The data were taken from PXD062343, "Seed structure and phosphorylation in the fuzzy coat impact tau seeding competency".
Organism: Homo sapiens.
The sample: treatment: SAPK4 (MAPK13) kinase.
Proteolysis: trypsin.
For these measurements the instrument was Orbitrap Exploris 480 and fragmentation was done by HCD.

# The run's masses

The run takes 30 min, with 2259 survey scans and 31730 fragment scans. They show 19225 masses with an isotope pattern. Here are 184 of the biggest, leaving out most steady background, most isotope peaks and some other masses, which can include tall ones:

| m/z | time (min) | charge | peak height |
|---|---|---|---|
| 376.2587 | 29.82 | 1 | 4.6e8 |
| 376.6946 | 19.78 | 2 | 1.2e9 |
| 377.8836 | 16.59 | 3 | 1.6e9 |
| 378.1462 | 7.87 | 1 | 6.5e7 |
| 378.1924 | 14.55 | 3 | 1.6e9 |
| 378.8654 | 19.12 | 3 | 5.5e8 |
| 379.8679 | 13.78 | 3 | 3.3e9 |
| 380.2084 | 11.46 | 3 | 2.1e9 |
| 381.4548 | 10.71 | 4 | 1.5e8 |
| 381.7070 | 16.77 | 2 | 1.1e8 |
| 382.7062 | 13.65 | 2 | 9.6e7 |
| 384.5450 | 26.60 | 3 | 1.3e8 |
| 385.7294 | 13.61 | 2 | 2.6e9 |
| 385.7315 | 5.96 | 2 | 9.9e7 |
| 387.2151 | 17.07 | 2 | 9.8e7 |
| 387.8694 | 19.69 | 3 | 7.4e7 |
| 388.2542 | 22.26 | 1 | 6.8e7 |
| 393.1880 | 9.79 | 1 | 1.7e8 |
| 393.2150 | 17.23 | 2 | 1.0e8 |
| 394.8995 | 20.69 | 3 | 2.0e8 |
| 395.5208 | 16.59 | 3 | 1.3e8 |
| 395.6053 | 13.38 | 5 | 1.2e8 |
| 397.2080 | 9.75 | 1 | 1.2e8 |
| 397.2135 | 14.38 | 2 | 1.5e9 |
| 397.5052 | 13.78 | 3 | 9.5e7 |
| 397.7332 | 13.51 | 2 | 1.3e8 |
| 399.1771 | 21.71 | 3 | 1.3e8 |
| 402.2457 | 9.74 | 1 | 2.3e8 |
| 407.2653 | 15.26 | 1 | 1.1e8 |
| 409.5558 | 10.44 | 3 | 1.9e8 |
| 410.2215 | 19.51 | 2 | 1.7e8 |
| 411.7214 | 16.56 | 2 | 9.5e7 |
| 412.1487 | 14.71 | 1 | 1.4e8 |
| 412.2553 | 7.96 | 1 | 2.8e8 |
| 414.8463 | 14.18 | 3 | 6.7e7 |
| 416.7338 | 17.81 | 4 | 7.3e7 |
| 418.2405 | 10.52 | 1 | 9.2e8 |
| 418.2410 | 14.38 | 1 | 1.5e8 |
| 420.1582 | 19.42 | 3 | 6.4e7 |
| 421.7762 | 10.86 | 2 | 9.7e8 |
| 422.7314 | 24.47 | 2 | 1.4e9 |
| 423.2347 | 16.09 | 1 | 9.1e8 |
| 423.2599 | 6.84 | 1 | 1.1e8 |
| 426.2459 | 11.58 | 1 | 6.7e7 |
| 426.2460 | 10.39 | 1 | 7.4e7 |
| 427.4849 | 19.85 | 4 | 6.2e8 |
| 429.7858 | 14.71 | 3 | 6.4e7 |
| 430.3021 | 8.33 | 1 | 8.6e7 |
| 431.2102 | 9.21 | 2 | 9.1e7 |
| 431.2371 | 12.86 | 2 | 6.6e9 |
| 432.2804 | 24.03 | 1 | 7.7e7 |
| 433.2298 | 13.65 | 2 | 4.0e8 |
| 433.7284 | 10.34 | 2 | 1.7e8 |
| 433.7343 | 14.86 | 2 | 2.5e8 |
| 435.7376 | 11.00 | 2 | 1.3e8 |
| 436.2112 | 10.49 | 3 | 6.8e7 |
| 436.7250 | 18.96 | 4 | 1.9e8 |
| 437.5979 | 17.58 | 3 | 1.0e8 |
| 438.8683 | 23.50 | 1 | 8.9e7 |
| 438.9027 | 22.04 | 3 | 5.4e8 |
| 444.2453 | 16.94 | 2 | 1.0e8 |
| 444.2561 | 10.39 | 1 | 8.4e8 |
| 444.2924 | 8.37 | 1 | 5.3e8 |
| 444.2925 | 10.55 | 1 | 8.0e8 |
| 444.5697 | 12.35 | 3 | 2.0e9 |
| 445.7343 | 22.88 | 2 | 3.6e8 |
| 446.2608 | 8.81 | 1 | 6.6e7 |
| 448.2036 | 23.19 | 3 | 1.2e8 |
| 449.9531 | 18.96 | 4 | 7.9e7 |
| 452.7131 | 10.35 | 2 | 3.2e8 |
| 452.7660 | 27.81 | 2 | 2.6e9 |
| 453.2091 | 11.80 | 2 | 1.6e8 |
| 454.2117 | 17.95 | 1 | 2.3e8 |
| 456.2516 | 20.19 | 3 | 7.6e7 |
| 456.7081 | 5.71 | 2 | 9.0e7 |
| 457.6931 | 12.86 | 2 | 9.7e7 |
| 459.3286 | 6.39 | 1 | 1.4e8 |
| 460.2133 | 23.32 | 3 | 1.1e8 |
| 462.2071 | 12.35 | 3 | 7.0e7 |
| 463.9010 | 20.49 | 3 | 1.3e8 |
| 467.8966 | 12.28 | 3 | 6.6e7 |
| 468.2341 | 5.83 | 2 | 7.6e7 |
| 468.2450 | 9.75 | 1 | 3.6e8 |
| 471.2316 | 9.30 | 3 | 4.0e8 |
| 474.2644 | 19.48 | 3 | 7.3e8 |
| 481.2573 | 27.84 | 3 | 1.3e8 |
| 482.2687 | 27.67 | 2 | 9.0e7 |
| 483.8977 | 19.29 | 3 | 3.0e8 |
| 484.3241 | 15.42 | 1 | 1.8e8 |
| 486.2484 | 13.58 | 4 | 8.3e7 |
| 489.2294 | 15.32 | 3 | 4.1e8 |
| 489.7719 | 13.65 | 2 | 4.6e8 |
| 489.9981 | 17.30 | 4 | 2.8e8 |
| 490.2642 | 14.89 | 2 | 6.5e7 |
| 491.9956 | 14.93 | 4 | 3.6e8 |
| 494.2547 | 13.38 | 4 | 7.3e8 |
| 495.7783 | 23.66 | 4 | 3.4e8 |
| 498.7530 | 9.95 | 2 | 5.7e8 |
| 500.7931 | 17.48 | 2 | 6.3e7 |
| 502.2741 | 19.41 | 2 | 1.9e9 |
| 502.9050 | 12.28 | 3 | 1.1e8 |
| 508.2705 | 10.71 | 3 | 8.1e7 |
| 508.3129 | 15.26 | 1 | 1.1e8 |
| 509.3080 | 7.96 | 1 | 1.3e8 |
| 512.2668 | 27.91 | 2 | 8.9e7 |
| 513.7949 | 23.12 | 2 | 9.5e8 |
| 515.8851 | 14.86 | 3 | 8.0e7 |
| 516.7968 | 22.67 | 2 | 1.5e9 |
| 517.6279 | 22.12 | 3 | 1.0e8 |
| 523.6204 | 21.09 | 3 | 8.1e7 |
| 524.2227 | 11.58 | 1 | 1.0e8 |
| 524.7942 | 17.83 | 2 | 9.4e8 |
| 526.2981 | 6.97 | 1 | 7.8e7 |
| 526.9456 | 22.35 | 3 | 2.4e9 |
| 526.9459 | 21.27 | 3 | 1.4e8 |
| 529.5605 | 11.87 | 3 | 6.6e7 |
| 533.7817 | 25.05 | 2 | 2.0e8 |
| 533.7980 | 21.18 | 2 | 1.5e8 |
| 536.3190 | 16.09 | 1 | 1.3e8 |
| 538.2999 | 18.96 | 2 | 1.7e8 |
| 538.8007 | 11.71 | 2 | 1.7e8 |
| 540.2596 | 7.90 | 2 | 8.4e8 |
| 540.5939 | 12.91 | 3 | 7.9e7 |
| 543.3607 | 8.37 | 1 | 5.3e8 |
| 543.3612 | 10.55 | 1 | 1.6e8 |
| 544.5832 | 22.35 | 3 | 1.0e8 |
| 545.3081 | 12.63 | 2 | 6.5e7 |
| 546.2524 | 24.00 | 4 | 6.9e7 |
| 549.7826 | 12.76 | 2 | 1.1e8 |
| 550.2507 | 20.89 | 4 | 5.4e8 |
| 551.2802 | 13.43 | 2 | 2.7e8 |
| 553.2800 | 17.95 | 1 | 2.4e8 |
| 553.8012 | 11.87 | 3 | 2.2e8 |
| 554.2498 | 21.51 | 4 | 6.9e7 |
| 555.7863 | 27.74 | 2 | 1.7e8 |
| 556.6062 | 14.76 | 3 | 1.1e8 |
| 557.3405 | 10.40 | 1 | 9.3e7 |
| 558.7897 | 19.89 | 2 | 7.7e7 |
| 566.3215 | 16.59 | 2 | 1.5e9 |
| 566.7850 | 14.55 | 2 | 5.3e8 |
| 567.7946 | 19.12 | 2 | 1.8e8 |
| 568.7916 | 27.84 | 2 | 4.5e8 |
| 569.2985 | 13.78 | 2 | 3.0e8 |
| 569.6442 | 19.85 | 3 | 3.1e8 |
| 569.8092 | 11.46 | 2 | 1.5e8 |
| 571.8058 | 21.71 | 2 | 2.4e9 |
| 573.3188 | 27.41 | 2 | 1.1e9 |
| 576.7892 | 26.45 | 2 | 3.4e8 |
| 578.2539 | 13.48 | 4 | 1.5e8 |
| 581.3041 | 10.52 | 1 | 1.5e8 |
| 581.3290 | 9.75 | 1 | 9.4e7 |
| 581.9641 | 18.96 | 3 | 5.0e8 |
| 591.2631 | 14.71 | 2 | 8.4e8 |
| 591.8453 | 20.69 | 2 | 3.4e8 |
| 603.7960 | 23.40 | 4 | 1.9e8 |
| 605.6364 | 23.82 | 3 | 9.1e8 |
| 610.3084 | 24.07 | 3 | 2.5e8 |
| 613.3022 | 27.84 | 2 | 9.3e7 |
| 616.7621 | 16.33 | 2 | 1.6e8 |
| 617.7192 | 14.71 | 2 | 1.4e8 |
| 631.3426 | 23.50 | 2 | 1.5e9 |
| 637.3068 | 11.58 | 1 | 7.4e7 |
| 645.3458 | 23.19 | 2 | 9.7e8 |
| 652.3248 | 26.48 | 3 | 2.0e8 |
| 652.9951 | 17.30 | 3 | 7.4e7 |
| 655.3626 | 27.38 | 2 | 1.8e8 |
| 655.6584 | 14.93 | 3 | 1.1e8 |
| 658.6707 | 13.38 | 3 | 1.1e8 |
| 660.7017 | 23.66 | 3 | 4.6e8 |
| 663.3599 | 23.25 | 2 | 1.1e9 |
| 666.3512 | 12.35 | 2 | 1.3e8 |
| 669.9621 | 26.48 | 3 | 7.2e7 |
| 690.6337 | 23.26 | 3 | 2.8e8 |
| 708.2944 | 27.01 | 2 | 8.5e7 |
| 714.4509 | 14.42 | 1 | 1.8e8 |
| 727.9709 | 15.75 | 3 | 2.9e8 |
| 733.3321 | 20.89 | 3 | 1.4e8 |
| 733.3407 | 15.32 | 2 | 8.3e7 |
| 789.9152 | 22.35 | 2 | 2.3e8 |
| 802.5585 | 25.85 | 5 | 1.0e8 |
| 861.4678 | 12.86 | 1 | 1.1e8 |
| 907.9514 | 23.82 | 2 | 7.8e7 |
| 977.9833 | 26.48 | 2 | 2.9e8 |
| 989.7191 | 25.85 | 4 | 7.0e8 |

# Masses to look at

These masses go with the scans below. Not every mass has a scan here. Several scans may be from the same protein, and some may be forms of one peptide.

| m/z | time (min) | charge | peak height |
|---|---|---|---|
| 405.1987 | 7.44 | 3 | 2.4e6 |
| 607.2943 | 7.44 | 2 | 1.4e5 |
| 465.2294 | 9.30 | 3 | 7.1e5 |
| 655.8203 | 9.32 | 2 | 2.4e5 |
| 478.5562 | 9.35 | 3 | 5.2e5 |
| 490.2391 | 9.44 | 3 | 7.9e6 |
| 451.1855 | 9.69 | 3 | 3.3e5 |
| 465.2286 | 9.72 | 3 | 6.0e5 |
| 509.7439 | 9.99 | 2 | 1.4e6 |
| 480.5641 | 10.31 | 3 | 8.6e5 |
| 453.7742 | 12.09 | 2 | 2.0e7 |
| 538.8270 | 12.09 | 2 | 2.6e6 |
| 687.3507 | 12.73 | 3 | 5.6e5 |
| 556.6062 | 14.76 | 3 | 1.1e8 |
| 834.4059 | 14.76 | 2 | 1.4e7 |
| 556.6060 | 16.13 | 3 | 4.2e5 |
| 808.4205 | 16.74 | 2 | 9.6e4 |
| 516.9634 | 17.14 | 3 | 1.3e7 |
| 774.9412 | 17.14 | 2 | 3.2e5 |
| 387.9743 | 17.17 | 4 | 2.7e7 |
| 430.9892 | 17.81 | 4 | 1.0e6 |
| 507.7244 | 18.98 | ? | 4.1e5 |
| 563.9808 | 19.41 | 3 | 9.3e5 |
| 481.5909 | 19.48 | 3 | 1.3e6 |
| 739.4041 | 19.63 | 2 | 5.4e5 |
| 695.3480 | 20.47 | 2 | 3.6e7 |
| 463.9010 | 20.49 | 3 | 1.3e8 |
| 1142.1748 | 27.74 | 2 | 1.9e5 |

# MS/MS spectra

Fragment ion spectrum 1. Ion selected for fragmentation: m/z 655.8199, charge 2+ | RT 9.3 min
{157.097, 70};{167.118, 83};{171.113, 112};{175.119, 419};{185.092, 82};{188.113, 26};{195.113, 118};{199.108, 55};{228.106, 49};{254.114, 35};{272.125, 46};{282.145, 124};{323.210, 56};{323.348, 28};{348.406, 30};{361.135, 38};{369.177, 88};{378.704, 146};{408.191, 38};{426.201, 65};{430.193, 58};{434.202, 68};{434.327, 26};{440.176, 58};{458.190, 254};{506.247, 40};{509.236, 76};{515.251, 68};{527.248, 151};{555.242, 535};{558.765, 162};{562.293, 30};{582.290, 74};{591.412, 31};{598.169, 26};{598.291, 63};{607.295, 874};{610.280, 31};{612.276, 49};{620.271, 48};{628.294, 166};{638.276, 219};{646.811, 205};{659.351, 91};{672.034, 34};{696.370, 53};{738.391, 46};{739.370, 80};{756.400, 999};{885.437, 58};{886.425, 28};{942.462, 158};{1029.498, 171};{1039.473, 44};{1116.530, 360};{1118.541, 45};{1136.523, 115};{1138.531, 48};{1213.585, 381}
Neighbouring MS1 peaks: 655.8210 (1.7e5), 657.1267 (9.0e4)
Explained peaks: y1 at 175.119, y4 at 434.202, y5 at 562.293, y6 at 659.351, y7 at 756.400, y7(2+) at 378.704, y8 at 885.437, y9 at 942.462, y10 at 1029.498, y10(2+) at 515.251, y11 at 1116.530, y11(2+) at 558.765, y12 at 1213.585, y12(2+) at 607.295, b2 at 195.113, b3 at 282.145, b4 at 369.177, b5 at 426.201, b6 at 555.242, b12 at 1136.523, y7-18 at 738.391, y7-17 at 739.370, y10-18(2+) at 506.247, y12-18(2+) at 598.291, b5-18 at 408.191, a2 at 167.118, a6 at 527.248, precursor-18(2+) at 646.811, internal-PS-28 at 157.097, internal-PS at 185.092, internal-PSS-18 at 254.114, internal-PSS at 272.125, internal-PPK at 323.210, internal-SSGE at 361.135, internal-PSSGE at 458.190, internal-PPKSGD at 582.290
Sequence: PPSSGEPPKSGDR (0.99)
Protein: Microtubule-associated protein tau (MAPT, P10636)

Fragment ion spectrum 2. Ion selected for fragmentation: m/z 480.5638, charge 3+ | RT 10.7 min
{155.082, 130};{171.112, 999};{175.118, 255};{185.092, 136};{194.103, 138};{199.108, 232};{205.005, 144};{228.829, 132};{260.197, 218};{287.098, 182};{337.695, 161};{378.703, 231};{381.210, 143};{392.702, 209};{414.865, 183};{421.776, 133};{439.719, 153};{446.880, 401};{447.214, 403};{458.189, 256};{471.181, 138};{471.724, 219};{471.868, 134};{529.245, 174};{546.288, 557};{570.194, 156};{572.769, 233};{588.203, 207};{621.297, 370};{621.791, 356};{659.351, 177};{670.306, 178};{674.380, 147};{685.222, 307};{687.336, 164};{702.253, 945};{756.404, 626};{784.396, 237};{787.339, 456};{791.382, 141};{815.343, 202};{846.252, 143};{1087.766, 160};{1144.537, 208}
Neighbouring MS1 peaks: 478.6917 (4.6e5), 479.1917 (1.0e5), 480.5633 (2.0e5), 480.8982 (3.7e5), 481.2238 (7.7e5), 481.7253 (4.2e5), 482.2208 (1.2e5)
Explained peaks: y1 at 175.118, y6 at 659.351, y7 at 756.404, y7(2+) at 378.703, y10(2+) at 529.245, y11 at 1144.537, y11(2+) at 572.769, y12(2+) at 621.297, y13(3+) at 446.880, b2 at 199.108, a2 at 171.112, y13(3+) isotope at 447.214
Sequence: TPPSS[+27.9949]GEPPKSGDR (0.30); or TPPS[+27.9949]SGEPPKSGDR (0.05)
Localization is not certain.
Protein: Microtubule-associated protein tau (MAPT, P10636), if the peptide is right

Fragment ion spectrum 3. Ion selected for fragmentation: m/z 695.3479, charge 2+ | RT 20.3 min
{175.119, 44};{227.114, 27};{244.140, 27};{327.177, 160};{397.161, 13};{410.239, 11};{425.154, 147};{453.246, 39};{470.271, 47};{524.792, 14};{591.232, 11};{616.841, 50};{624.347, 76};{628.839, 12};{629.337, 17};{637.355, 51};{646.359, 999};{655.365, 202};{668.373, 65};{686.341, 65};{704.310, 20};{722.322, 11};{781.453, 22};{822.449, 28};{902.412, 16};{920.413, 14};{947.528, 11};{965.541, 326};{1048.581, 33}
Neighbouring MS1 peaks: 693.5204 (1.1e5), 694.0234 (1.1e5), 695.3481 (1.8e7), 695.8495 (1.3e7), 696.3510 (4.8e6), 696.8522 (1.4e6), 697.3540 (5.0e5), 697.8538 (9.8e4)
Explained peaks: y1 at 175.119, y4 at 470.271, y6 at 668.373, y7 at 781.453, y9 at 965.541, b2 at 244.140, b3 at 425.154, b6 at 722.322, y4-17 at 453.246, y9-18 at 947.528, y10-98 at 1048.581, y10-98(2+) at 524.792, b2-17 at 227.114, b3-98 at 327.177, b5-18 at 591.232, b6-98 at 624.347, b6-18 at 704.310, b8-98 at 822.449, b8-18 at 902.412, a3 at 397.161, precursor-98(2+) at 646.359, precursor-18(2+) at 686.341
Sequence: SRT[+79.9663]PSLPTPPTR (0.95)
Protein: Microtubule-associated protein tau (MAPT, P10636)

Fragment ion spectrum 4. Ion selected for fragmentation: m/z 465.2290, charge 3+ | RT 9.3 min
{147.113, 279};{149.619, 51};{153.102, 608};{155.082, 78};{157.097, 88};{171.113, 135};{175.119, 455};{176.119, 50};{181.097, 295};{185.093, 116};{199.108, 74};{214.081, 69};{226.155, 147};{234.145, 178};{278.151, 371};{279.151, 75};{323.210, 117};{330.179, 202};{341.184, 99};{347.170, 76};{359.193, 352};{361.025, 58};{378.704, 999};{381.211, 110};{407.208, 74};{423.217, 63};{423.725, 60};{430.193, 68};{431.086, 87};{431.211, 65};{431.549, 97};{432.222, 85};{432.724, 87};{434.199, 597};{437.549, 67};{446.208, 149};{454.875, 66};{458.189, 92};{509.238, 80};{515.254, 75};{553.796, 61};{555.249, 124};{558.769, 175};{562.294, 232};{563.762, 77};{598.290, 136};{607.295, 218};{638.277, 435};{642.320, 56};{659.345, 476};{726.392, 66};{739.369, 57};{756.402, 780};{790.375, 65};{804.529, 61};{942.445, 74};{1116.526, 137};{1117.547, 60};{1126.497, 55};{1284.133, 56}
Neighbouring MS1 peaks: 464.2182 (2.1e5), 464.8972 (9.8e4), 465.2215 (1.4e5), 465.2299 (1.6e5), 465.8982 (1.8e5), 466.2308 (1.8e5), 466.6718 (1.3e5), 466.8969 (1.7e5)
Relative to scan 1, the neutral mass is about 83.04 Da heavier. The two peak together, so the shorter may have broken off the longer in the ion source. Recurring here: scan 1's y5, y6, y7, y7(2+), y10(2+), y11, y11(2+) and y12(2+). Moved by the same mass: scan 1's b2 to 278.151 (b3 here), b5 to 509.238 (b6 here), b6 to 638.277 (b7 here).
Explained peaks: y1 at 175.119, y3 at 347.170, y4 at 434.199, y5 at 562.294, y6 at 659.345, y6(2+) at 330.179, y7 at 756.402, y7(2+) at 378.704, y10(2+) at 515.254, y11 at 1116.526, y11(2+) at 558.769, y12(2+) at 607.295, y13(3+) at 437.549, b2 at 181.097, b3 at 278.151, b6 at 509.238, b7 at 638.277, y6-17 at 642.320, y7-17 at 739.369, y12-18(2+) at 598.290, a2 at 153.102, internal-PS-28 at 157.097, internal-PS at 185.093, internal-PK at 226.155, internal-PPK at 323.210, internal-PSSGE at 458.189
Sequence: T[-18.0106]PPSSGEPPKSGDR (0.85)
Protein: Microtubule-associated protein tau (MAPT, P10636)

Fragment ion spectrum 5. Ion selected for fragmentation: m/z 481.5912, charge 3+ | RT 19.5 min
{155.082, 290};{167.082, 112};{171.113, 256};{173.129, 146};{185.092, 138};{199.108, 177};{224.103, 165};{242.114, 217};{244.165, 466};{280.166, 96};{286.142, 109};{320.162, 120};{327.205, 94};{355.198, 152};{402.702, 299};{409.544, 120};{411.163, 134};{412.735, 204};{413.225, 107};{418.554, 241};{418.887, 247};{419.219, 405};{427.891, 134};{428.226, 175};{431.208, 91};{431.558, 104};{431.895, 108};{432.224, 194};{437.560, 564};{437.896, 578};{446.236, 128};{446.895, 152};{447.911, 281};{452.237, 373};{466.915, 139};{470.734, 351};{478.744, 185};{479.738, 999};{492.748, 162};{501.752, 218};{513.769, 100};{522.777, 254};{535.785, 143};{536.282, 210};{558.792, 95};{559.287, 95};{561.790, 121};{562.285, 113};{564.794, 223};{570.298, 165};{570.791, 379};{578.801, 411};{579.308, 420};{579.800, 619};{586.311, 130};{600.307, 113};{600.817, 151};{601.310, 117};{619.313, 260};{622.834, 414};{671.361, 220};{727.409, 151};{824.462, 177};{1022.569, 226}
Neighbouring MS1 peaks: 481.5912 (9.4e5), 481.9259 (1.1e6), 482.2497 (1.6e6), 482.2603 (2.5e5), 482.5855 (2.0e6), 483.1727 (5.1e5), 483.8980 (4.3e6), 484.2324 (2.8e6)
Explained peaks: nothing assigned
Sequence: none found

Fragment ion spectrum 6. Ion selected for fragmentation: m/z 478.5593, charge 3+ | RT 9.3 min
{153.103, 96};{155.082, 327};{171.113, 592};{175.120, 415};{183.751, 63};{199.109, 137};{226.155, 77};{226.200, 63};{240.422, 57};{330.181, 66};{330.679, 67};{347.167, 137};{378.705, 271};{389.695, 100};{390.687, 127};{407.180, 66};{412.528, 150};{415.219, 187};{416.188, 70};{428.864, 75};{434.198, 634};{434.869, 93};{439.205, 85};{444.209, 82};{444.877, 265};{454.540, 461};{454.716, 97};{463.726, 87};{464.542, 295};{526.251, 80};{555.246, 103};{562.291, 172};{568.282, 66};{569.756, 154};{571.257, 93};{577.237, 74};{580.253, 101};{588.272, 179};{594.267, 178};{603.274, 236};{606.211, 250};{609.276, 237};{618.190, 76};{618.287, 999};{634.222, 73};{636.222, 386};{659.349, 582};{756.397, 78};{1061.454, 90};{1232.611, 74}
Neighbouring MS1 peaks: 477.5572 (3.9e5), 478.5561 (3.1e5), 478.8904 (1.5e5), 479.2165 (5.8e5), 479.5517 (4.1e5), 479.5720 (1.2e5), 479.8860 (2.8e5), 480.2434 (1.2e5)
Compared with scan 4, this peptide measures about 39.99 Da heavier. The peaks in common include scan 4's y1, y3, y4, y5, y6, y6(2+), y7 and y7(2+).
Explained peaks: y1 at 175.120, y3 at 347.167, y4 at 434.198, y5 at 562.291, y6 at 659.349, y6(2+) at 330.181, y7 at 756.397, y7(2+) at 378.705, y10(2+) at 526.251, y11(2+) at 569.756, y12(2+) at 618.287, y12(3+) at 412.528, y13(3+) at 444.877, b2 at 199.109, y4-18 at 416.188, y12-18(2+) at 609.276, a2 at 171.113, internal-PK at 226.155
Sequence: TPPSSGEPPKSGDR, carrying a sodium ion in place of a proton (+21.982 Da) at an undetermined site (0.90)
Protein: Microtubule-associated protein tau (MAPT, P10636)

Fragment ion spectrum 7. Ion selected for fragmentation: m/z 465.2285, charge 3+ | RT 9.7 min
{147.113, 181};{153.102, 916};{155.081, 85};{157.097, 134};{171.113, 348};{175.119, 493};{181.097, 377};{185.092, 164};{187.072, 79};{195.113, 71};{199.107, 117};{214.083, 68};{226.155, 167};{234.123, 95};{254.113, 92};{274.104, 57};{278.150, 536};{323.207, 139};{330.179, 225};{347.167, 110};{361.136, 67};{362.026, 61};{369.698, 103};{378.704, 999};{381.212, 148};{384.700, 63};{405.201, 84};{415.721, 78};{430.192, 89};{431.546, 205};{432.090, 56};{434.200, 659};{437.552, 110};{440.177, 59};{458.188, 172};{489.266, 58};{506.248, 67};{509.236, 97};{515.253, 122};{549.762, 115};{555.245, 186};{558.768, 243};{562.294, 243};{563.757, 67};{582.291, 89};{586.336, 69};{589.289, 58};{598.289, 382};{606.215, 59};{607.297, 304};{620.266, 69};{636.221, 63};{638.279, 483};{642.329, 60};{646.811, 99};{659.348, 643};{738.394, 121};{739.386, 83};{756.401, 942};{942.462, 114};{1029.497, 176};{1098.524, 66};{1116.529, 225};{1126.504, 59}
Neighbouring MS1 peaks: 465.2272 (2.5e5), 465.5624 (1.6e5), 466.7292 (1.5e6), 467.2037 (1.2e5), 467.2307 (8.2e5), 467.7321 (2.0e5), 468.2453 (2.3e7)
The same precursor as scan 4 and at about the same time. A modification may sit on another residue here, which would move the fragments between the two sites. The peaks in common include scan 4's y3, y4, y5, y6, y6(2+), y7, y7(2+) and y10(2+).
Explained peaks: y1 at 175.119, y3 at 347.167, y4 at 434.200, y5 at 562.294, y6 at 659.348, y6(2+) at 330.179, y7 at 756.401, y7(2+) at 378.704, y9 at 942.462, y10 at 1029.497, y10(2+) at 515.253, y11 at 1098.524, y11(2+) at 549.762, y12(2+) at 598.289, y13(2+) at 646.811, y13(3+) at 431.546, b2 at 199.107, b6 at 509.236, b7 at 638.279, y7-18 at 738.394, y7-18(2+) at 369.698, y10-18(2+) at 506.248, y12-18(2+) at 589.289, b2-18 at 181.097, b3-18 at 278.150, b7-18 at 620.266, a2 at 171.113, internal-GE at 187.072, internal-PP at 195.113, internal-S[-18.0106]SG at 214.083, internal-PK at 226.155, internal-PS[-18.0106]S at 254.113, internal-SGE at 274.104, internal-PPK at 323.207, internal-PS[-18.0106]SGE at 440.177, internal-PPKSGD at 582.291
Sequence: TPPS[-18.0106]SGEPPKSGDR (0.65); or T[-18.0106]PPSSGEPPKSGDR (0.15)
Localization is not certain.
Protein: Microtubule-associated protein tau (MAPT, P10636)

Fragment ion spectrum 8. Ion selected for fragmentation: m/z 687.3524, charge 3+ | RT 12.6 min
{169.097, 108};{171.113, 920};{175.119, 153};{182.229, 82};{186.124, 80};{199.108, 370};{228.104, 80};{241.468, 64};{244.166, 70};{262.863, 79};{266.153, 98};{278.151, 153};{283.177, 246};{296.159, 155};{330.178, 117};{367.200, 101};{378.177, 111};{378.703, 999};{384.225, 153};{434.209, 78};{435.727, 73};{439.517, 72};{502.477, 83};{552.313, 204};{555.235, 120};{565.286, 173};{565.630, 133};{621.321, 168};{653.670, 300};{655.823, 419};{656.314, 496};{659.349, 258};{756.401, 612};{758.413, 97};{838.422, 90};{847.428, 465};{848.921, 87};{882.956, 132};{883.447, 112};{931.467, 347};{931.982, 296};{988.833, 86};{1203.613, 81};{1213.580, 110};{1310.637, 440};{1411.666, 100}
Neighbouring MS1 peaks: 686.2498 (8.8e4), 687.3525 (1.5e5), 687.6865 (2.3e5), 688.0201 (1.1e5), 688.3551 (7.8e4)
Explained peaks: y1 at 175.119, y6 at 659.349, y6(2+) at 330.178, y7 at 756.401, y7(2+) at 378.703, y12 at 1213.580, y13 at 1310.637, y13(2+) at 655.823, y14 at 1411.666, y16(2+) at 847.428, y17(2+) at 882.956, y18(2+) at 931.467, y18(3+) at 621.321, y19(3+) at 653.670, b2 at 199.108, b3 at 296.159, b4 at 367.200, y16-18(2+) at 838.422, b3-18 at 278.151, b17-17(2+) at 848.921, a2 at 171.113, internal-PA at 169.097, internal-PPA at 266.153, internal-PK[+57.0215] at 283.177, internal-PK[+57.0215]T at 384.225, internal-PAPK[+57.0215]T at 552.313
Sequence: TPPAPK[+57.0215]TPPSSGEPPKSGDR (0.40)
Protein: Microtubule-associated protein tau (MAPT, P10636), if the peptide is right

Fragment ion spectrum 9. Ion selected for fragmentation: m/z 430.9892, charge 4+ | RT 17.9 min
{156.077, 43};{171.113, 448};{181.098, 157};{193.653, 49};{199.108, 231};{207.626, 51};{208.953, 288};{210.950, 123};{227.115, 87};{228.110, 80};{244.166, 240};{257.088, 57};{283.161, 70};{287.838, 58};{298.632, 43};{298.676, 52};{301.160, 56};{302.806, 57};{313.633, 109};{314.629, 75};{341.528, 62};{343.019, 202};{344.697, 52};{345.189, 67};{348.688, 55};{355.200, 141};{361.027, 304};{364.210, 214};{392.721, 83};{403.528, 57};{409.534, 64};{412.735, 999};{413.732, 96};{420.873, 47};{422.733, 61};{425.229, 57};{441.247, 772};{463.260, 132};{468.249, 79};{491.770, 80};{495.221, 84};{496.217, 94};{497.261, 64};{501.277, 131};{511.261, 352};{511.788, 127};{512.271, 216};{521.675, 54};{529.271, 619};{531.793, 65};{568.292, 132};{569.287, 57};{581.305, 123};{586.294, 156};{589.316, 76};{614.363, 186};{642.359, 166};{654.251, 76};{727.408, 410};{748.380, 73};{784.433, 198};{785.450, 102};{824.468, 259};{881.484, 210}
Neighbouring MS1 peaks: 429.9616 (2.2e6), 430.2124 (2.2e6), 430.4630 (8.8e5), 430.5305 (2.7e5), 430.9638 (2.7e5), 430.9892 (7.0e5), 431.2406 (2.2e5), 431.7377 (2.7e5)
Explained peaks: y2 at 244.166, y6 at 784.433, y6(2+) at 392.721, y7 at 881.484, y7(2+) at 441.247, y8(2+) at 491.770, b3 at 345.189, b5 at 529.271, b6 at 642.359, b2-17 at 227.115, b5-18 at 511.261, a5 at 501.277, a6 at 614.363
Sequence: SRTPSLPTPPTRE[+57.0215]PK (0.40)
Protein: Microtubule-associated protein tau (MAPT, P10636), if the peptide is right

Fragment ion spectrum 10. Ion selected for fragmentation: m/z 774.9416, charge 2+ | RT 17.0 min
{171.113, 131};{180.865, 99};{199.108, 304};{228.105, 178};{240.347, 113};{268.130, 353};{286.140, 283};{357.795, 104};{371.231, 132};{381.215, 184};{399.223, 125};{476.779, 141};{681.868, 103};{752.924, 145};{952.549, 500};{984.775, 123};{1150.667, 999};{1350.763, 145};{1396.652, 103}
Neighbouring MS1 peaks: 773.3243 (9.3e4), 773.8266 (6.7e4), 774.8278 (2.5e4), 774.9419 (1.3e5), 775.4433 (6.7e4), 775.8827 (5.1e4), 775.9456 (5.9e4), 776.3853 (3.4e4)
Explained peaks: y8 at 952.549, y8(2+) at 476.779, y10 at 1150.667, y12 at 1350.763, b2 at 199.108, b3 at 286.140, b4 at 399.223, b3-18 at 268.130, b4-18 at 381.215, a2 at 171.113, a4 at 371.231
Sequence: TPSLPTPPTREPKK (0.90)
Protein: Microtubule-associated protein tau (MAPT, P10636)

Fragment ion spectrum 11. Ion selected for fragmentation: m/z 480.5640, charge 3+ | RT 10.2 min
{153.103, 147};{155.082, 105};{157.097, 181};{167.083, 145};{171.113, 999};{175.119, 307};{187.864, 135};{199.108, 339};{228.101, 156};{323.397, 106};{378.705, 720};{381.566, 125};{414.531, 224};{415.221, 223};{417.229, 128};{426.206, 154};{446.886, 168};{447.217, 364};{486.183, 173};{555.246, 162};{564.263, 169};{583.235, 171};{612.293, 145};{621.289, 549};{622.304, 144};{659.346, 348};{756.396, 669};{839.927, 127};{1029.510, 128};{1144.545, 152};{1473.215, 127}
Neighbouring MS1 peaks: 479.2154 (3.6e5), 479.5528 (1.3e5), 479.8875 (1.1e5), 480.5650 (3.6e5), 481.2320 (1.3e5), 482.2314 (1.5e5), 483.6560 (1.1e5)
Relative to scan 6, this peptide measures about 6.01 Da heavier. Recurring here: scan 6's b2, y1, y6, y7 and y7(2+). Shifted by that mass, divided by the ion's charge: scan 6's y12(2+) to 621.289, y12(3+) to 414.531.
Explained peaks: y1 at 175.119, y6 at 659.346, y7 at 756.396, y7(2+) at 378.705, y10 at 1029.510, y11 at 1144.545, y12(2+) at 621.289, y12(3+) at 414.531, b2 at 199.108, b6 at 555.246, y11-17(2+) at 564.263, y12-18(2+) at 612.293, a2 at 171.113, internal-PS[+27.9949]SGE at 486.183, internal-PPS[+27.9949]SGE at 583.235
Sequence: TPPS[+27.9949]SGEPPKSGDR (0.60); or TPPSS[+27.9949]GEPPKSGDR (0.25)
Localization is not certain.
Protein: Microtubule-associated protein tau (MAPT, P10636)

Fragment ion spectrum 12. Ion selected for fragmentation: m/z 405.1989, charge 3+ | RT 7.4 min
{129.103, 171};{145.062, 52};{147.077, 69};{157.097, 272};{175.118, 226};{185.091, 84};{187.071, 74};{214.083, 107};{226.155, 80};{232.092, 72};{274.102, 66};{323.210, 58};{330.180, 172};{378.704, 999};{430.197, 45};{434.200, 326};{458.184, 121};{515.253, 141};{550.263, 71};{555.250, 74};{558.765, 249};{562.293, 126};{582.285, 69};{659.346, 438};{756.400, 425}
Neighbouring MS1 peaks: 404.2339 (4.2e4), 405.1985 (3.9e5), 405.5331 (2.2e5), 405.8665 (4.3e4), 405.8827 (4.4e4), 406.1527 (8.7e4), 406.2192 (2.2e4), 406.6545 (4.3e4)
Compared with scan 1, this peptide measures about 97.05 Da lighter. Shared peaks include scan 1's y1, y4, y5, y6, y7, y7(2+), y10(2+) and y11(2+). Moved by the same mass: that scan's b3 to 185.091 (b2 here), b6 to 458.184 (b5 here).
Explained peaks: y1 at 175.118, y4 at 434.200, y5 at 562.293, y6 at 659.346, y6(2+) at 330.180, y7 at 756.400, y7(2+) at 378.704, y10(2+) at 515.253, y11(2+) at 558.765, b2 at 185.091, b5 at 458.184, b6 at 555.250, y11-17(2+) at 550.263, a2 at 157.097, internal-SG at 145.062, internal-GE at 187.071, internal-SSG-18 at 214.083, internal-PK at 226.155, internal-SSG at 232.092, internal-SGE at 274.102, internal-PPK at 323.210, internal-PPKSGD at 582.285
Sequence: PSSGEPPKSGDR (0.99)
Protein: Microtubule-associated protein tau (MAPT, P10636)

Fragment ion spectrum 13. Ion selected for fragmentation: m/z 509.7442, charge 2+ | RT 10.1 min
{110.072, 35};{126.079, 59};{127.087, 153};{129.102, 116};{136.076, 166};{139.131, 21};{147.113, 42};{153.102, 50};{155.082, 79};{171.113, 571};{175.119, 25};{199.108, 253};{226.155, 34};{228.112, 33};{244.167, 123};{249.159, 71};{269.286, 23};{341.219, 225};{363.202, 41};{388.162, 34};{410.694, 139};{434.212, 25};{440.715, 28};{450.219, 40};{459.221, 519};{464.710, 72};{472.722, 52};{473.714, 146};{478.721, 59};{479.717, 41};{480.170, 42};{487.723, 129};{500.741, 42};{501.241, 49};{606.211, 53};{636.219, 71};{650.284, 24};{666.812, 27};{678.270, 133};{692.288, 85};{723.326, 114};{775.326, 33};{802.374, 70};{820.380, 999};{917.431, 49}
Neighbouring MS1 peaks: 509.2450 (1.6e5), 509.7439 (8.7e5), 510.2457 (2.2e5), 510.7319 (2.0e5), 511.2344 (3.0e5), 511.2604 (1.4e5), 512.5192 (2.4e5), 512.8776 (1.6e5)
Relative to scan 6, this peptide measures about 415.18 Da lighter. The peaks in common include scan 6's b2. Moved by the same mass, divided by the ion's charge: that scan's y5 to 147.113 (y1 here), y6 to 244.167 (y2 here), y7 to 341.219 (y3 here), y12(2+) to 410.694 (y8(2+) here).
Explained peaks: y1 at 147.113, y2 at 244.167, y3 at 341.219, y7 at 723.326, y8 at 820.380, y8(2+) at 410.694, y9 at 917.431, y9(2+) at 459.221, b2 at 199.108, b7 at 678.270, b8 at 775.326, y1-18 at 129.102, y2-18 at 226.155, y8-18 at 802.374, y9-18(2+) at 450.219, a2 at 171.113, precursor-18(2+) at 500.741, internal-PSSGE[+21.9819] at 480.170, precursor-18(2+) isotope at 501.241
Sequence: TPPSSGEPPK with a sodium ion in place of a proton (+21.982 Da); the site is not settled (0.90)
Protein: Microtubule-associated protein tau (MAPT, P10636)

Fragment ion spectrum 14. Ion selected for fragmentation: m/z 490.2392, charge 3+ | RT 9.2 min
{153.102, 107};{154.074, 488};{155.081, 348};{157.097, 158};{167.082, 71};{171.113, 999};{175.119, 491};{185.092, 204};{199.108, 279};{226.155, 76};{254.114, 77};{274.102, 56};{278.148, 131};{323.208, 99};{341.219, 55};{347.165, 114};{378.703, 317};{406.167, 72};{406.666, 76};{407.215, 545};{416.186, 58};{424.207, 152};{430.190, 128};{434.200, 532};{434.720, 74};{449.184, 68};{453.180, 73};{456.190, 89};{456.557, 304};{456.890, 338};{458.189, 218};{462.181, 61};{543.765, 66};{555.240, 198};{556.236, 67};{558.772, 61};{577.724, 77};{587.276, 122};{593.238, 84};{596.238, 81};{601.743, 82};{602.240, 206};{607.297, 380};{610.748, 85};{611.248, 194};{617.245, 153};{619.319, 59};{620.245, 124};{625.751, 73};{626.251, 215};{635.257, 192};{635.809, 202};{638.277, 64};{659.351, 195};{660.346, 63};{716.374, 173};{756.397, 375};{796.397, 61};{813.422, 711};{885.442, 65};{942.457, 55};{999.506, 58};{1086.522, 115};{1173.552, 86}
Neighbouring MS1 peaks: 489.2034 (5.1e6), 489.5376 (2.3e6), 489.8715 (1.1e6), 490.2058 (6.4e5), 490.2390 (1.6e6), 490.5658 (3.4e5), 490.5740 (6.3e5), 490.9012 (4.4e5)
Relative to scan 6, the neutral mass is about 35.04 Da heavier. Recurring here: scan 6's b2, y1, y3 and y4. Shifted by that mass, divided by the ion's charge: scan 6's y10(2+) to 543.765, y11(2+) to 587.276, y12(2+) to 635.809, y12(3+) to 424.207, y13(3+) to 456.557.
Explained peaks: y1 at 175.119, y3 at 347.165, y4 at 434.200, y5 at 619.319, y6 at 716.374, y7 at 813.422, y7(2+) at 407.215, y8 at 942.457, y10 at 1086.522, y10(2+) at 543.765, y11 at 1173.552, y11(2+) at 587.276, y12(2+) at 635.809, y12(3+) at 424.207, y13(3+) at 456.557, b2 at 199.108, y4-18 at 416.186, y7-17 at 796.397, b3-18 at 278.148, b7-18 at 638.277, a2 at 171.113, internal-PS-28 at 157.097, internal-PS-18 at 167.082, internal-PS at 185.092, internal-SGE at 274.102, internal-PSSGE at 458.189, internal-PPSSGE at 555.240, y13(3+) isotope at 456.890
Sequence: TPPSSGEPPK[+57.0215]SGDR (0.75)
Protein: Microtubule-associated protein tau (MAPT, P10636), if the peptide is right

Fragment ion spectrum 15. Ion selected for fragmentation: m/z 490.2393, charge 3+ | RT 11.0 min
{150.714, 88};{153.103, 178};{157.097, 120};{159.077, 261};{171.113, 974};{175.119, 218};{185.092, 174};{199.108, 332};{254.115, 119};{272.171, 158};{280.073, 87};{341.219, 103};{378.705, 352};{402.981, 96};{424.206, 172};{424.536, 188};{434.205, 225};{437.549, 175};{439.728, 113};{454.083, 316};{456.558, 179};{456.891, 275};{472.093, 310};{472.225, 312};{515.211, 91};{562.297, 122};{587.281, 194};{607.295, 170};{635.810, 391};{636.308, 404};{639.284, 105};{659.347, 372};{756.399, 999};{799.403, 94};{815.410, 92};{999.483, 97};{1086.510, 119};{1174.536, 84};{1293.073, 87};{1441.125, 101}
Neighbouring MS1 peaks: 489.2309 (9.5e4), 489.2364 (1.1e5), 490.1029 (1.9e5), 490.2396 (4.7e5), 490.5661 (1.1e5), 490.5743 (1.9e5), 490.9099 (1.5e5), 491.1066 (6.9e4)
Compared with scan 6, the neutral mass is about 35.04 Da heavier. The peaks in common include scan 6's b2, y1, y4, y5, y6, y7 and y7(2+). Shifted by that mass, divided by the ion's charge: scan 6's y11(2+) to 587.281, y12(2+) to 635.810, y12(3+) to 424.206, y13(3+) to 456.558.
Explained peaks: y1 at 175.119, y4 at 434.205, y5 at 562.297, y6 at 659.347, y7 at 756.399, y7(2+) at 378.705, y9 at 999.483, y10 at 1086.510, y11(2+) at 587.281, y12(2+) at 635.810, y12(3+) at 424.206, y13(3+) at 456.558, b2 at 199.108, b13-17(2+) at 639.284, a2 at 171.113, internal-PS-28 at 157.097, internal-PS at 185.092, internal-PSSGE[+57.0215] at 515.211, y13(3+) isotope at 456.891, y12(2+) isotope at 636.308
Sequence: TPPSSGE[+57.0215]PPKSGDR (0.75)
Protein: Microtubule-associated protein tau (MAPT, P10636), if the peptide is right

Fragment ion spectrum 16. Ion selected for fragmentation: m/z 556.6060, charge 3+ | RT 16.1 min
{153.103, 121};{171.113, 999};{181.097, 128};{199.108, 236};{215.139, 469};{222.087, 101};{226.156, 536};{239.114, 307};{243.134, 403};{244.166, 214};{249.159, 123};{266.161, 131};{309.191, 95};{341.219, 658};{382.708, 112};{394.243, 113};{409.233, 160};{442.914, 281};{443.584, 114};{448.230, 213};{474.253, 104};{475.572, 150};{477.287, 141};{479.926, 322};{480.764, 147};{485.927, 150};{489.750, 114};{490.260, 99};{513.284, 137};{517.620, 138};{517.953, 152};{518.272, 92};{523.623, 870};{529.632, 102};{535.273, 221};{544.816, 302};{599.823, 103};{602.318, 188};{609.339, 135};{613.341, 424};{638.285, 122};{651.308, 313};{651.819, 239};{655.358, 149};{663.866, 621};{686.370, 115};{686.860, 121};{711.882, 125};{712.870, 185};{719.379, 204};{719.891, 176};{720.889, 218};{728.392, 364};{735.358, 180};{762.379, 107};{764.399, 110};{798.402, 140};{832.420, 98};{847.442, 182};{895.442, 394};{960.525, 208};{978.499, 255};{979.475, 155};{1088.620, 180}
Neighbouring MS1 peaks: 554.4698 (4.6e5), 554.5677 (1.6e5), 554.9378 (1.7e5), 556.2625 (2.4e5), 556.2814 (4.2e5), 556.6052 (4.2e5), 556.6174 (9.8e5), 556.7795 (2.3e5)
Relative to scan 13, the neutral mass is about 649.32 Da heavier. Recurring here: that scan's b2, y2 and y3. Moved by the same mass, divided by the ion's charge: that scan's y8(2+) to 735.358 (y14(2+) here).
Explained peaks: y2 at 244.166, y3 at 341.219, y3(2+) at 171.113, y8 at 798.402, y9(2+) at 448.230, y12(2+) at 651.308, y14(2+) at 735.358, b2 at 199.108, y2-18 at 226.156, y10-98 at 978.499, y10-98(2+) at 489.750, y12-98(2+) at 602.318, y14-98(2+) at 686.370, b2-18 at 181.097, internal-PAPK at 394.243
Sequence: TPPAPKT[+79.9663]PPSSGEPPK (0.90)
Protein: Microtubule-associated protein tau (MAPT, P10636)

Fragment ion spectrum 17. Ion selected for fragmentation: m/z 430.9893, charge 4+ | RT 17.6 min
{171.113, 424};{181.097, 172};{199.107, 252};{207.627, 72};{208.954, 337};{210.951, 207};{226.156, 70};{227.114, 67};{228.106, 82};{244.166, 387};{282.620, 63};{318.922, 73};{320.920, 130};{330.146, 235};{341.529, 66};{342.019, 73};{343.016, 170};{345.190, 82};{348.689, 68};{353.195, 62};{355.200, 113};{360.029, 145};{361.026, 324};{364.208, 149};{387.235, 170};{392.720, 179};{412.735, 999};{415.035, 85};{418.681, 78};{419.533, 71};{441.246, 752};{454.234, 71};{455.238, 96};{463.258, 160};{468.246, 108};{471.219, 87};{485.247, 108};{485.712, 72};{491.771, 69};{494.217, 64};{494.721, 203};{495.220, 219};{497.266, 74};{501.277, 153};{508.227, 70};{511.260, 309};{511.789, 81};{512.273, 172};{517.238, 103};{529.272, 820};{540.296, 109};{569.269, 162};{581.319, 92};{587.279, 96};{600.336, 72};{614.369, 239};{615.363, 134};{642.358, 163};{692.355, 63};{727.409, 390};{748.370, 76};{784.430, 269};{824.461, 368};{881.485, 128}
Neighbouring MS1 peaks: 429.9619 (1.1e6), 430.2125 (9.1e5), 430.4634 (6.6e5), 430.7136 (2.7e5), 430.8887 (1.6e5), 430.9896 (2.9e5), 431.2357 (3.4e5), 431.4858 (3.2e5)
Explained peaks: y2 at 244.166, y6 at 784.430, y6(2+) at 392.720, y7 at 881.485, y7(2+) at 441.246, y8(2+) at 491.771, y9(2+) at 540.296, b3 at 345.190, b5 at 529.272, b6 at 642.358, y2-18 at 226.156, b2-17 at 227.114, b5-18 at 511.260, a5 at 501.277
Sequence: SRTPSLPTPPTRE[+57.0215]PK (0.45)
Protein: Microtubule-associated protein tau (MAPT, P10636), if the peptide is right

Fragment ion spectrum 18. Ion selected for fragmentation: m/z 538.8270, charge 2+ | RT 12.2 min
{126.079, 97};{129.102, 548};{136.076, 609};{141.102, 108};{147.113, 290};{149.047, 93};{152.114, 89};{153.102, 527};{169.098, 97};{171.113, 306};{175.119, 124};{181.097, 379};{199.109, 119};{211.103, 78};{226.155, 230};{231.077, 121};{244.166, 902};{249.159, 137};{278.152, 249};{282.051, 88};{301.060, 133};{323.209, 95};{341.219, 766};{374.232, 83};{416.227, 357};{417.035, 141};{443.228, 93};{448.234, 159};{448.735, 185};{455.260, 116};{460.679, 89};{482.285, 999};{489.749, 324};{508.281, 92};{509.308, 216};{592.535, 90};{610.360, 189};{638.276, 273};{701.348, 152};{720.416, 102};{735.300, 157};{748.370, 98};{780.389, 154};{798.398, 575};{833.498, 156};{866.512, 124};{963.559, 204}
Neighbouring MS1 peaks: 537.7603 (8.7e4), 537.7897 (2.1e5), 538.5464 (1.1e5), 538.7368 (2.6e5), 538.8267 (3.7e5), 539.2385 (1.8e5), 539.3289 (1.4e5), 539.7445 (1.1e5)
Explained peaks: y1 at 147.113, y2 at 244.166, y5 at 509.308, y6 at 610.360, y8 at 866.512, y9 at 963.559, y9(2+) at 482.285, b8 at 833.498, y1-18 at 129.102, y2-18 at 226.155, internal-PAK[+57.0215]T at 455.260
Sequence: IPAK[+57.0215]TPPAPK (0.70)
Protein: Microtubule-associated protein tau (MAPT, P10636), if the peptide is right

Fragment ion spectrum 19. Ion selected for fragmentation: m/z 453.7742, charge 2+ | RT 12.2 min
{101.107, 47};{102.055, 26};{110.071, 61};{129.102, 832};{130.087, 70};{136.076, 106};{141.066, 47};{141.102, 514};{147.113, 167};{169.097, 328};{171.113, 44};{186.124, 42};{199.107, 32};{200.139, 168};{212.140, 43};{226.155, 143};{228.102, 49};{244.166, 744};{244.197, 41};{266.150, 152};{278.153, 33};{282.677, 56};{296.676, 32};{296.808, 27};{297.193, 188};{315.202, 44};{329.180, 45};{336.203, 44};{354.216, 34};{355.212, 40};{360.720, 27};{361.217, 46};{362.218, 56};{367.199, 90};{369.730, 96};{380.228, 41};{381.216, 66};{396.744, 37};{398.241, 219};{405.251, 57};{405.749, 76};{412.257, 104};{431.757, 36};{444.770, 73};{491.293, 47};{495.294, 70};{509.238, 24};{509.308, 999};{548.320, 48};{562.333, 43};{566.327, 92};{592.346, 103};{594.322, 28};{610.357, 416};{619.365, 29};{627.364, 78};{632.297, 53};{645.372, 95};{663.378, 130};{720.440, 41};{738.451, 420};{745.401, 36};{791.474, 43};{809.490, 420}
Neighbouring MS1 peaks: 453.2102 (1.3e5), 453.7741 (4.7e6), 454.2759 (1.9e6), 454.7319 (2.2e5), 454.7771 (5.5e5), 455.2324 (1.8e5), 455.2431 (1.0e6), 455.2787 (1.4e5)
Explained peaks: y1 at 147.113, y2 at 244.166, y3 at 315.202, y4 at 412.257, y5 at 509.308, y6 at 610.357, y7 at 738.451, y7(2+) at 369.730, y8 at 809.490, y8(2+) at 405.251, b2 at 169.097, b3 at 297.193, b4 at 398.241, b5 at 495.294, b6 at 592.346, b6(2+) at 296.676, b7 at 663.378, y1-18 at 129.102, y1-17 at 130.087, y2-18 at 226.155, y7-18 at 720.440, y7-18(2+) at 360.720, y7-17(2+) at 361.217, y8-18 at 791.474, b4-18 at 380.228, b4-17 at 381.216, b7-18 at 645.372, a2 at 141.102, precursor-18(2+) at 444.770, internal-TP-28 at 171.113, internal-TP at 199.107, internal-AK at 200.139, internal-PPA at 266.150, internal-TPPA at 367.199, immonium K at 101.107
Sequence: PAKTPPAPK (0.99)
Protein: Microtubule-associated protein tau (MAPT, P10636)

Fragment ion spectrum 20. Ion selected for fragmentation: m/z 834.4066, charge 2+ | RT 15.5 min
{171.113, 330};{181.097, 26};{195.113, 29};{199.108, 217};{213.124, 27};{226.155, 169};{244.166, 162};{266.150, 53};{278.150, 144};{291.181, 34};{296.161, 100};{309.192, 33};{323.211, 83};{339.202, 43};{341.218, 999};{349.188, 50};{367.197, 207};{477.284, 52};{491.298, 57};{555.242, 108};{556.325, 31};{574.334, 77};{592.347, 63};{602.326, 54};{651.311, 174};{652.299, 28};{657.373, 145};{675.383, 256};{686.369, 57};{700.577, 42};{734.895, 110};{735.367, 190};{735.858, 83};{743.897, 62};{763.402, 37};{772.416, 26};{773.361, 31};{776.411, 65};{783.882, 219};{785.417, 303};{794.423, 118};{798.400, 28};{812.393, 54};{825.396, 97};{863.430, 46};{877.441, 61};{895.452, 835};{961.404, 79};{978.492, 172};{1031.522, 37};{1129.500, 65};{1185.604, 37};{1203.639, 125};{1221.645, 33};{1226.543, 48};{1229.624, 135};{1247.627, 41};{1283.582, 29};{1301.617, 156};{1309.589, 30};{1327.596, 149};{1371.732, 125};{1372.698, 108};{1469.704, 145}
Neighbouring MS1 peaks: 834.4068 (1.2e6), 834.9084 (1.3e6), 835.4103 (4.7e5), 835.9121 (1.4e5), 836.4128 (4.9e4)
The same neutral mass as scan 16, at another charge. Shared peaks include scan 16's b2, y2, y3, y8 and y12(2+).
Explained peaks: y2 at 244.166, y3 at 341.218, y8 at 798.400, y9 at 895.452, y12 at 1301.617, y12(2+) at 651.311, y14 at 1469.704, y15(2+) at 783.882, b2 at 199.108, b3 at 296.161, b4 at 367.197, b6 at 592.347, b7 at 773.361, b13 at 1327.596, y2-18 at 226.155, y9-18 at 877.441, y10-98 at 978.492, y12-98 at 1203.639, y12-98(2+) at 602.326, y14-98 at 1371.732, y14-98(2+) at 686.369, y15-98(2+) at 734.895, b2-18 at 181.097, b3-18 at 278.150, b4-18 at 349.188, b6-18 at 574.334, b7-98 at 675.383, b13-98 at 1229.624, b13-18 at 1309.589, a2 at 171.113, a4 at 339.202, precursor-98(2+) at 785.417, precursor-18(2+) at 825.396, internal-PP at 195.113, internal-PPA at 266.150, internal-PPAPK at 491.298, internal-PPSSGE at 555.242
Sequence: TPPAPKT[+79.9663]PPSSGEPPK (0.99)
Protein: Microtubule-associated protein tau (MAPT, P10636)

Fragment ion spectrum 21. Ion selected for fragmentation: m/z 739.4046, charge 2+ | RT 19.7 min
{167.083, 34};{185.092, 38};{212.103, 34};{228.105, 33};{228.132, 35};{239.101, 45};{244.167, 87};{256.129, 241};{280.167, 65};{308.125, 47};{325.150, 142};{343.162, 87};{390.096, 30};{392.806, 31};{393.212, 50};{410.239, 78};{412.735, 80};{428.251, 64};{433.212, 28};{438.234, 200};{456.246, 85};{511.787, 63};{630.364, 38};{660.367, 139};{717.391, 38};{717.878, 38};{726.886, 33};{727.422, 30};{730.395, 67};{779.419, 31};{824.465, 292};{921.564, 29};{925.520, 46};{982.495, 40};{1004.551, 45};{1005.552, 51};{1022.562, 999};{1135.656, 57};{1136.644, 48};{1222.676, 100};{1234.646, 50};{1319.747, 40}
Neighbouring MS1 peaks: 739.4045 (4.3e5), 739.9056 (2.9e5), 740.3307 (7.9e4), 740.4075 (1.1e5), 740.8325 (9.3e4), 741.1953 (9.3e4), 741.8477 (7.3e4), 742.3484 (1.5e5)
Explained peaks: y2 at 244.167, y5 at 630.364, y6 at 727.422, y7 at 824.465, y7(2+) at 412.735, y8 at 925.520, y9 at 1022.562, y9(2+) at 511.787, y10 at 1135.656, y11 at 1222.676, y12 at 1319.747, y12(2+) at 660.367, b2 at 256.129, b3 at 343.162, b4 at 456.246, b11 at 1234.646, y9-18 at 1004.551, y9-17 at 1005.552, b3-18 at 325.150, b4-18 at 438.234, a2 at 228.132, a4 at 428.251, precursor-18(2+) at 730.395, internal-PS-18 at 167.083, internal-PS at 185.092, internal-PTPP at 393.212
Sequence: [+57.0215]-TPSLPTPPTREPK (0.85)
Protein: Microtubule-associated protein tau (MAPT, P10636)

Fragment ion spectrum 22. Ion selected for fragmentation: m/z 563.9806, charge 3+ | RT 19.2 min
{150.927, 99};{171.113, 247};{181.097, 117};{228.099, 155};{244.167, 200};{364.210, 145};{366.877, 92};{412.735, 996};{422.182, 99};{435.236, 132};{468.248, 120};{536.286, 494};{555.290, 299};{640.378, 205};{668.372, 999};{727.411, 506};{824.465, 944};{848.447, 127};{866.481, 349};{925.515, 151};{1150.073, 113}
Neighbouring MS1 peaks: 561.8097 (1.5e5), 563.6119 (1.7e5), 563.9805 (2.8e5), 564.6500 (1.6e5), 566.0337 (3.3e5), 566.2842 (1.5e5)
Against scan 21, this peptide measures about 212.13 Da heavier. Recurring here: that scan's y2, y6, y7, y7(2+) and y8. Moved by the same mass: scan 21's b3 to 555.290 (b5 here), b4 to 668.372 (b6 here).
Explained peaks: y2 at 244.167, y6 at 727.411, y6(2+) at 364.210, y7 at 824.465, y7(2+) at 412.735, y8 at 925.515, b5 at 555.290, b6 at 668.372, b8 at 866.481, a6 at 640.378
Sequence: [+26.0157]-SRTPSLPTPPTREPK (0.85)
Protein: Microtubule-associated protein tau (MAPT, P10636)

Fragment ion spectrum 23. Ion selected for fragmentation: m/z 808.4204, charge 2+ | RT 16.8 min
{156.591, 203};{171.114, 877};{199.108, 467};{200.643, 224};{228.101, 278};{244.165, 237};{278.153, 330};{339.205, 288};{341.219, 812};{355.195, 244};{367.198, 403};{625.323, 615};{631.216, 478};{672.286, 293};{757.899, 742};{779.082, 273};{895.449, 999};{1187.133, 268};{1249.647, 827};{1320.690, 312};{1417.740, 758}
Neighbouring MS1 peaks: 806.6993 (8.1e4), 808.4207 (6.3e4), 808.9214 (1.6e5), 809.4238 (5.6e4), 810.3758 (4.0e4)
Explained peaks: y2 at 244.165, y3 at 341.219, y9 at 895.449, y12 at 1249.647, y12(2+) at 625.323, y13 at 1320.690, y14 at 1417.740, y15(2+) at 757.899, b2 at 199.108, b4 at 367.198, b3-18 at 278.153, a2 at 171.114, a4 at 339.205
Sequence: TPPAPK[+27.9949]TPPSSGEPPK (0.40)
Protein: Microtubule-associated protein tau (MAPT, P10636), if the peptide is right

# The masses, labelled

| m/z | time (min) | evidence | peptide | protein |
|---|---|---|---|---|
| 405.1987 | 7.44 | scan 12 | PSSGEPPKSGDR | MAPT |
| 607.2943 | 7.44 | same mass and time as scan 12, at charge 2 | PSSGEPPKSGDR | MAPT |
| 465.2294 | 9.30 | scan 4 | T[-18.0106]PPSSGEPPKSGDR | MAPT |
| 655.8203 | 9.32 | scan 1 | PPSSGEPPKSGDR | MAPT |
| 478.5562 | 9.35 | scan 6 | TPPSSGEPPKSGDR and a sodium ion in place of a proton (+21.982 Da), position not fixed by the fragments | MAPT |
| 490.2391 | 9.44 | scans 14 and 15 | TPPSSGEPPK[+57.0215]SGDR (uncertain) | MAPT, if the peptide is right |
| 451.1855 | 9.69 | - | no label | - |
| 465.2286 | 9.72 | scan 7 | TPPS[-18.0106]SGEPPKSGDR (site uncertain) | MAPT |
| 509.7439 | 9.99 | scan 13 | TPPSSGEPPK + a sodium ion in place of a proton (+21.982 Da) (site open) | MAPT |
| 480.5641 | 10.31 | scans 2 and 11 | TPPS[+27.9949]SGEPPKSGDR (site uncertain) | MAPT |
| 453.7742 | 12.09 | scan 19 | PAKTPPAPK | MAPT |
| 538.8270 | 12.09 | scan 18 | IPAK[+57.0215]TPPAPK (uncertain) | MAPT, if the peptide is right |
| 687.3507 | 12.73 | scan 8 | TPPAPK[+57.0215]TPPSSGEPPKSGDR (only a guess) | MAPT, if the peptide is right |
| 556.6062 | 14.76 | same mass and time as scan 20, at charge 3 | TPPAPKT[+79.9663]PPSSGEPPK | MAPT |
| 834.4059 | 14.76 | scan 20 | TPPAPKT[+79.9663]PPSSGEPPK | MAPT |
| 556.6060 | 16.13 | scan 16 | TPPAPKT[+79.9663]PPSSGEPPK | MAPT |
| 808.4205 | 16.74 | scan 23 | TPPAPK[+27.9949]TPPSSGEPPK (only a guess) | MAPT, if the peptide is right |
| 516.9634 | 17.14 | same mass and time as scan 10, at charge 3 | TPSLPTPPTREPKK | MAPT |
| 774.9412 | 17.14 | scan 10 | TPSLPTPPTREPKK | MAPT |
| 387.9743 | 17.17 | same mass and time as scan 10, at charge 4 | TPSLPTPPTREPKK | MAPT |
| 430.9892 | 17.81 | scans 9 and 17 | SRTPSLPTPPTRE[+57.0215]PK (only a guess) | MAPT, if the peptide is right |
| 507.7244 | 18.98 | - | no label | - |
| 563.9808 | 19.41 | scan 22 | [+26.0157]-SRTPSLPTPPTREPK | MAPT |
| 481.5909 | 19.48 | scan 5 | no label | - |
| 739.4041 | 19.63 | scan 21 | [+57.0215]-TPSLPTPPTREPK | MAPT |
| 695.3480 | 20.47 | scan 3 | SRT[+79.9663]PSLPTPPTR | MAPT |
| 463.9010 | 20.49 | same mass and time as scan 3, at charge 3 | SRT[+79.9663]PSLPTPPTR | MAPT |
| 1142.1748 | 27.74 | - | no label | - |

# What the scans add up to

- Scans 1, 3, 4, 6, 7, 10, 11, 12, 13, 16, 19, 20, 21 and 22: 10 peptides of Microtubule-associated protein tau (MAPT, P10636). These scans cover residues 489-511 and 527-542 of its 758 residues. Scans 2, 8, 9, 14, 15, 17, 18 and 23 may belong here too.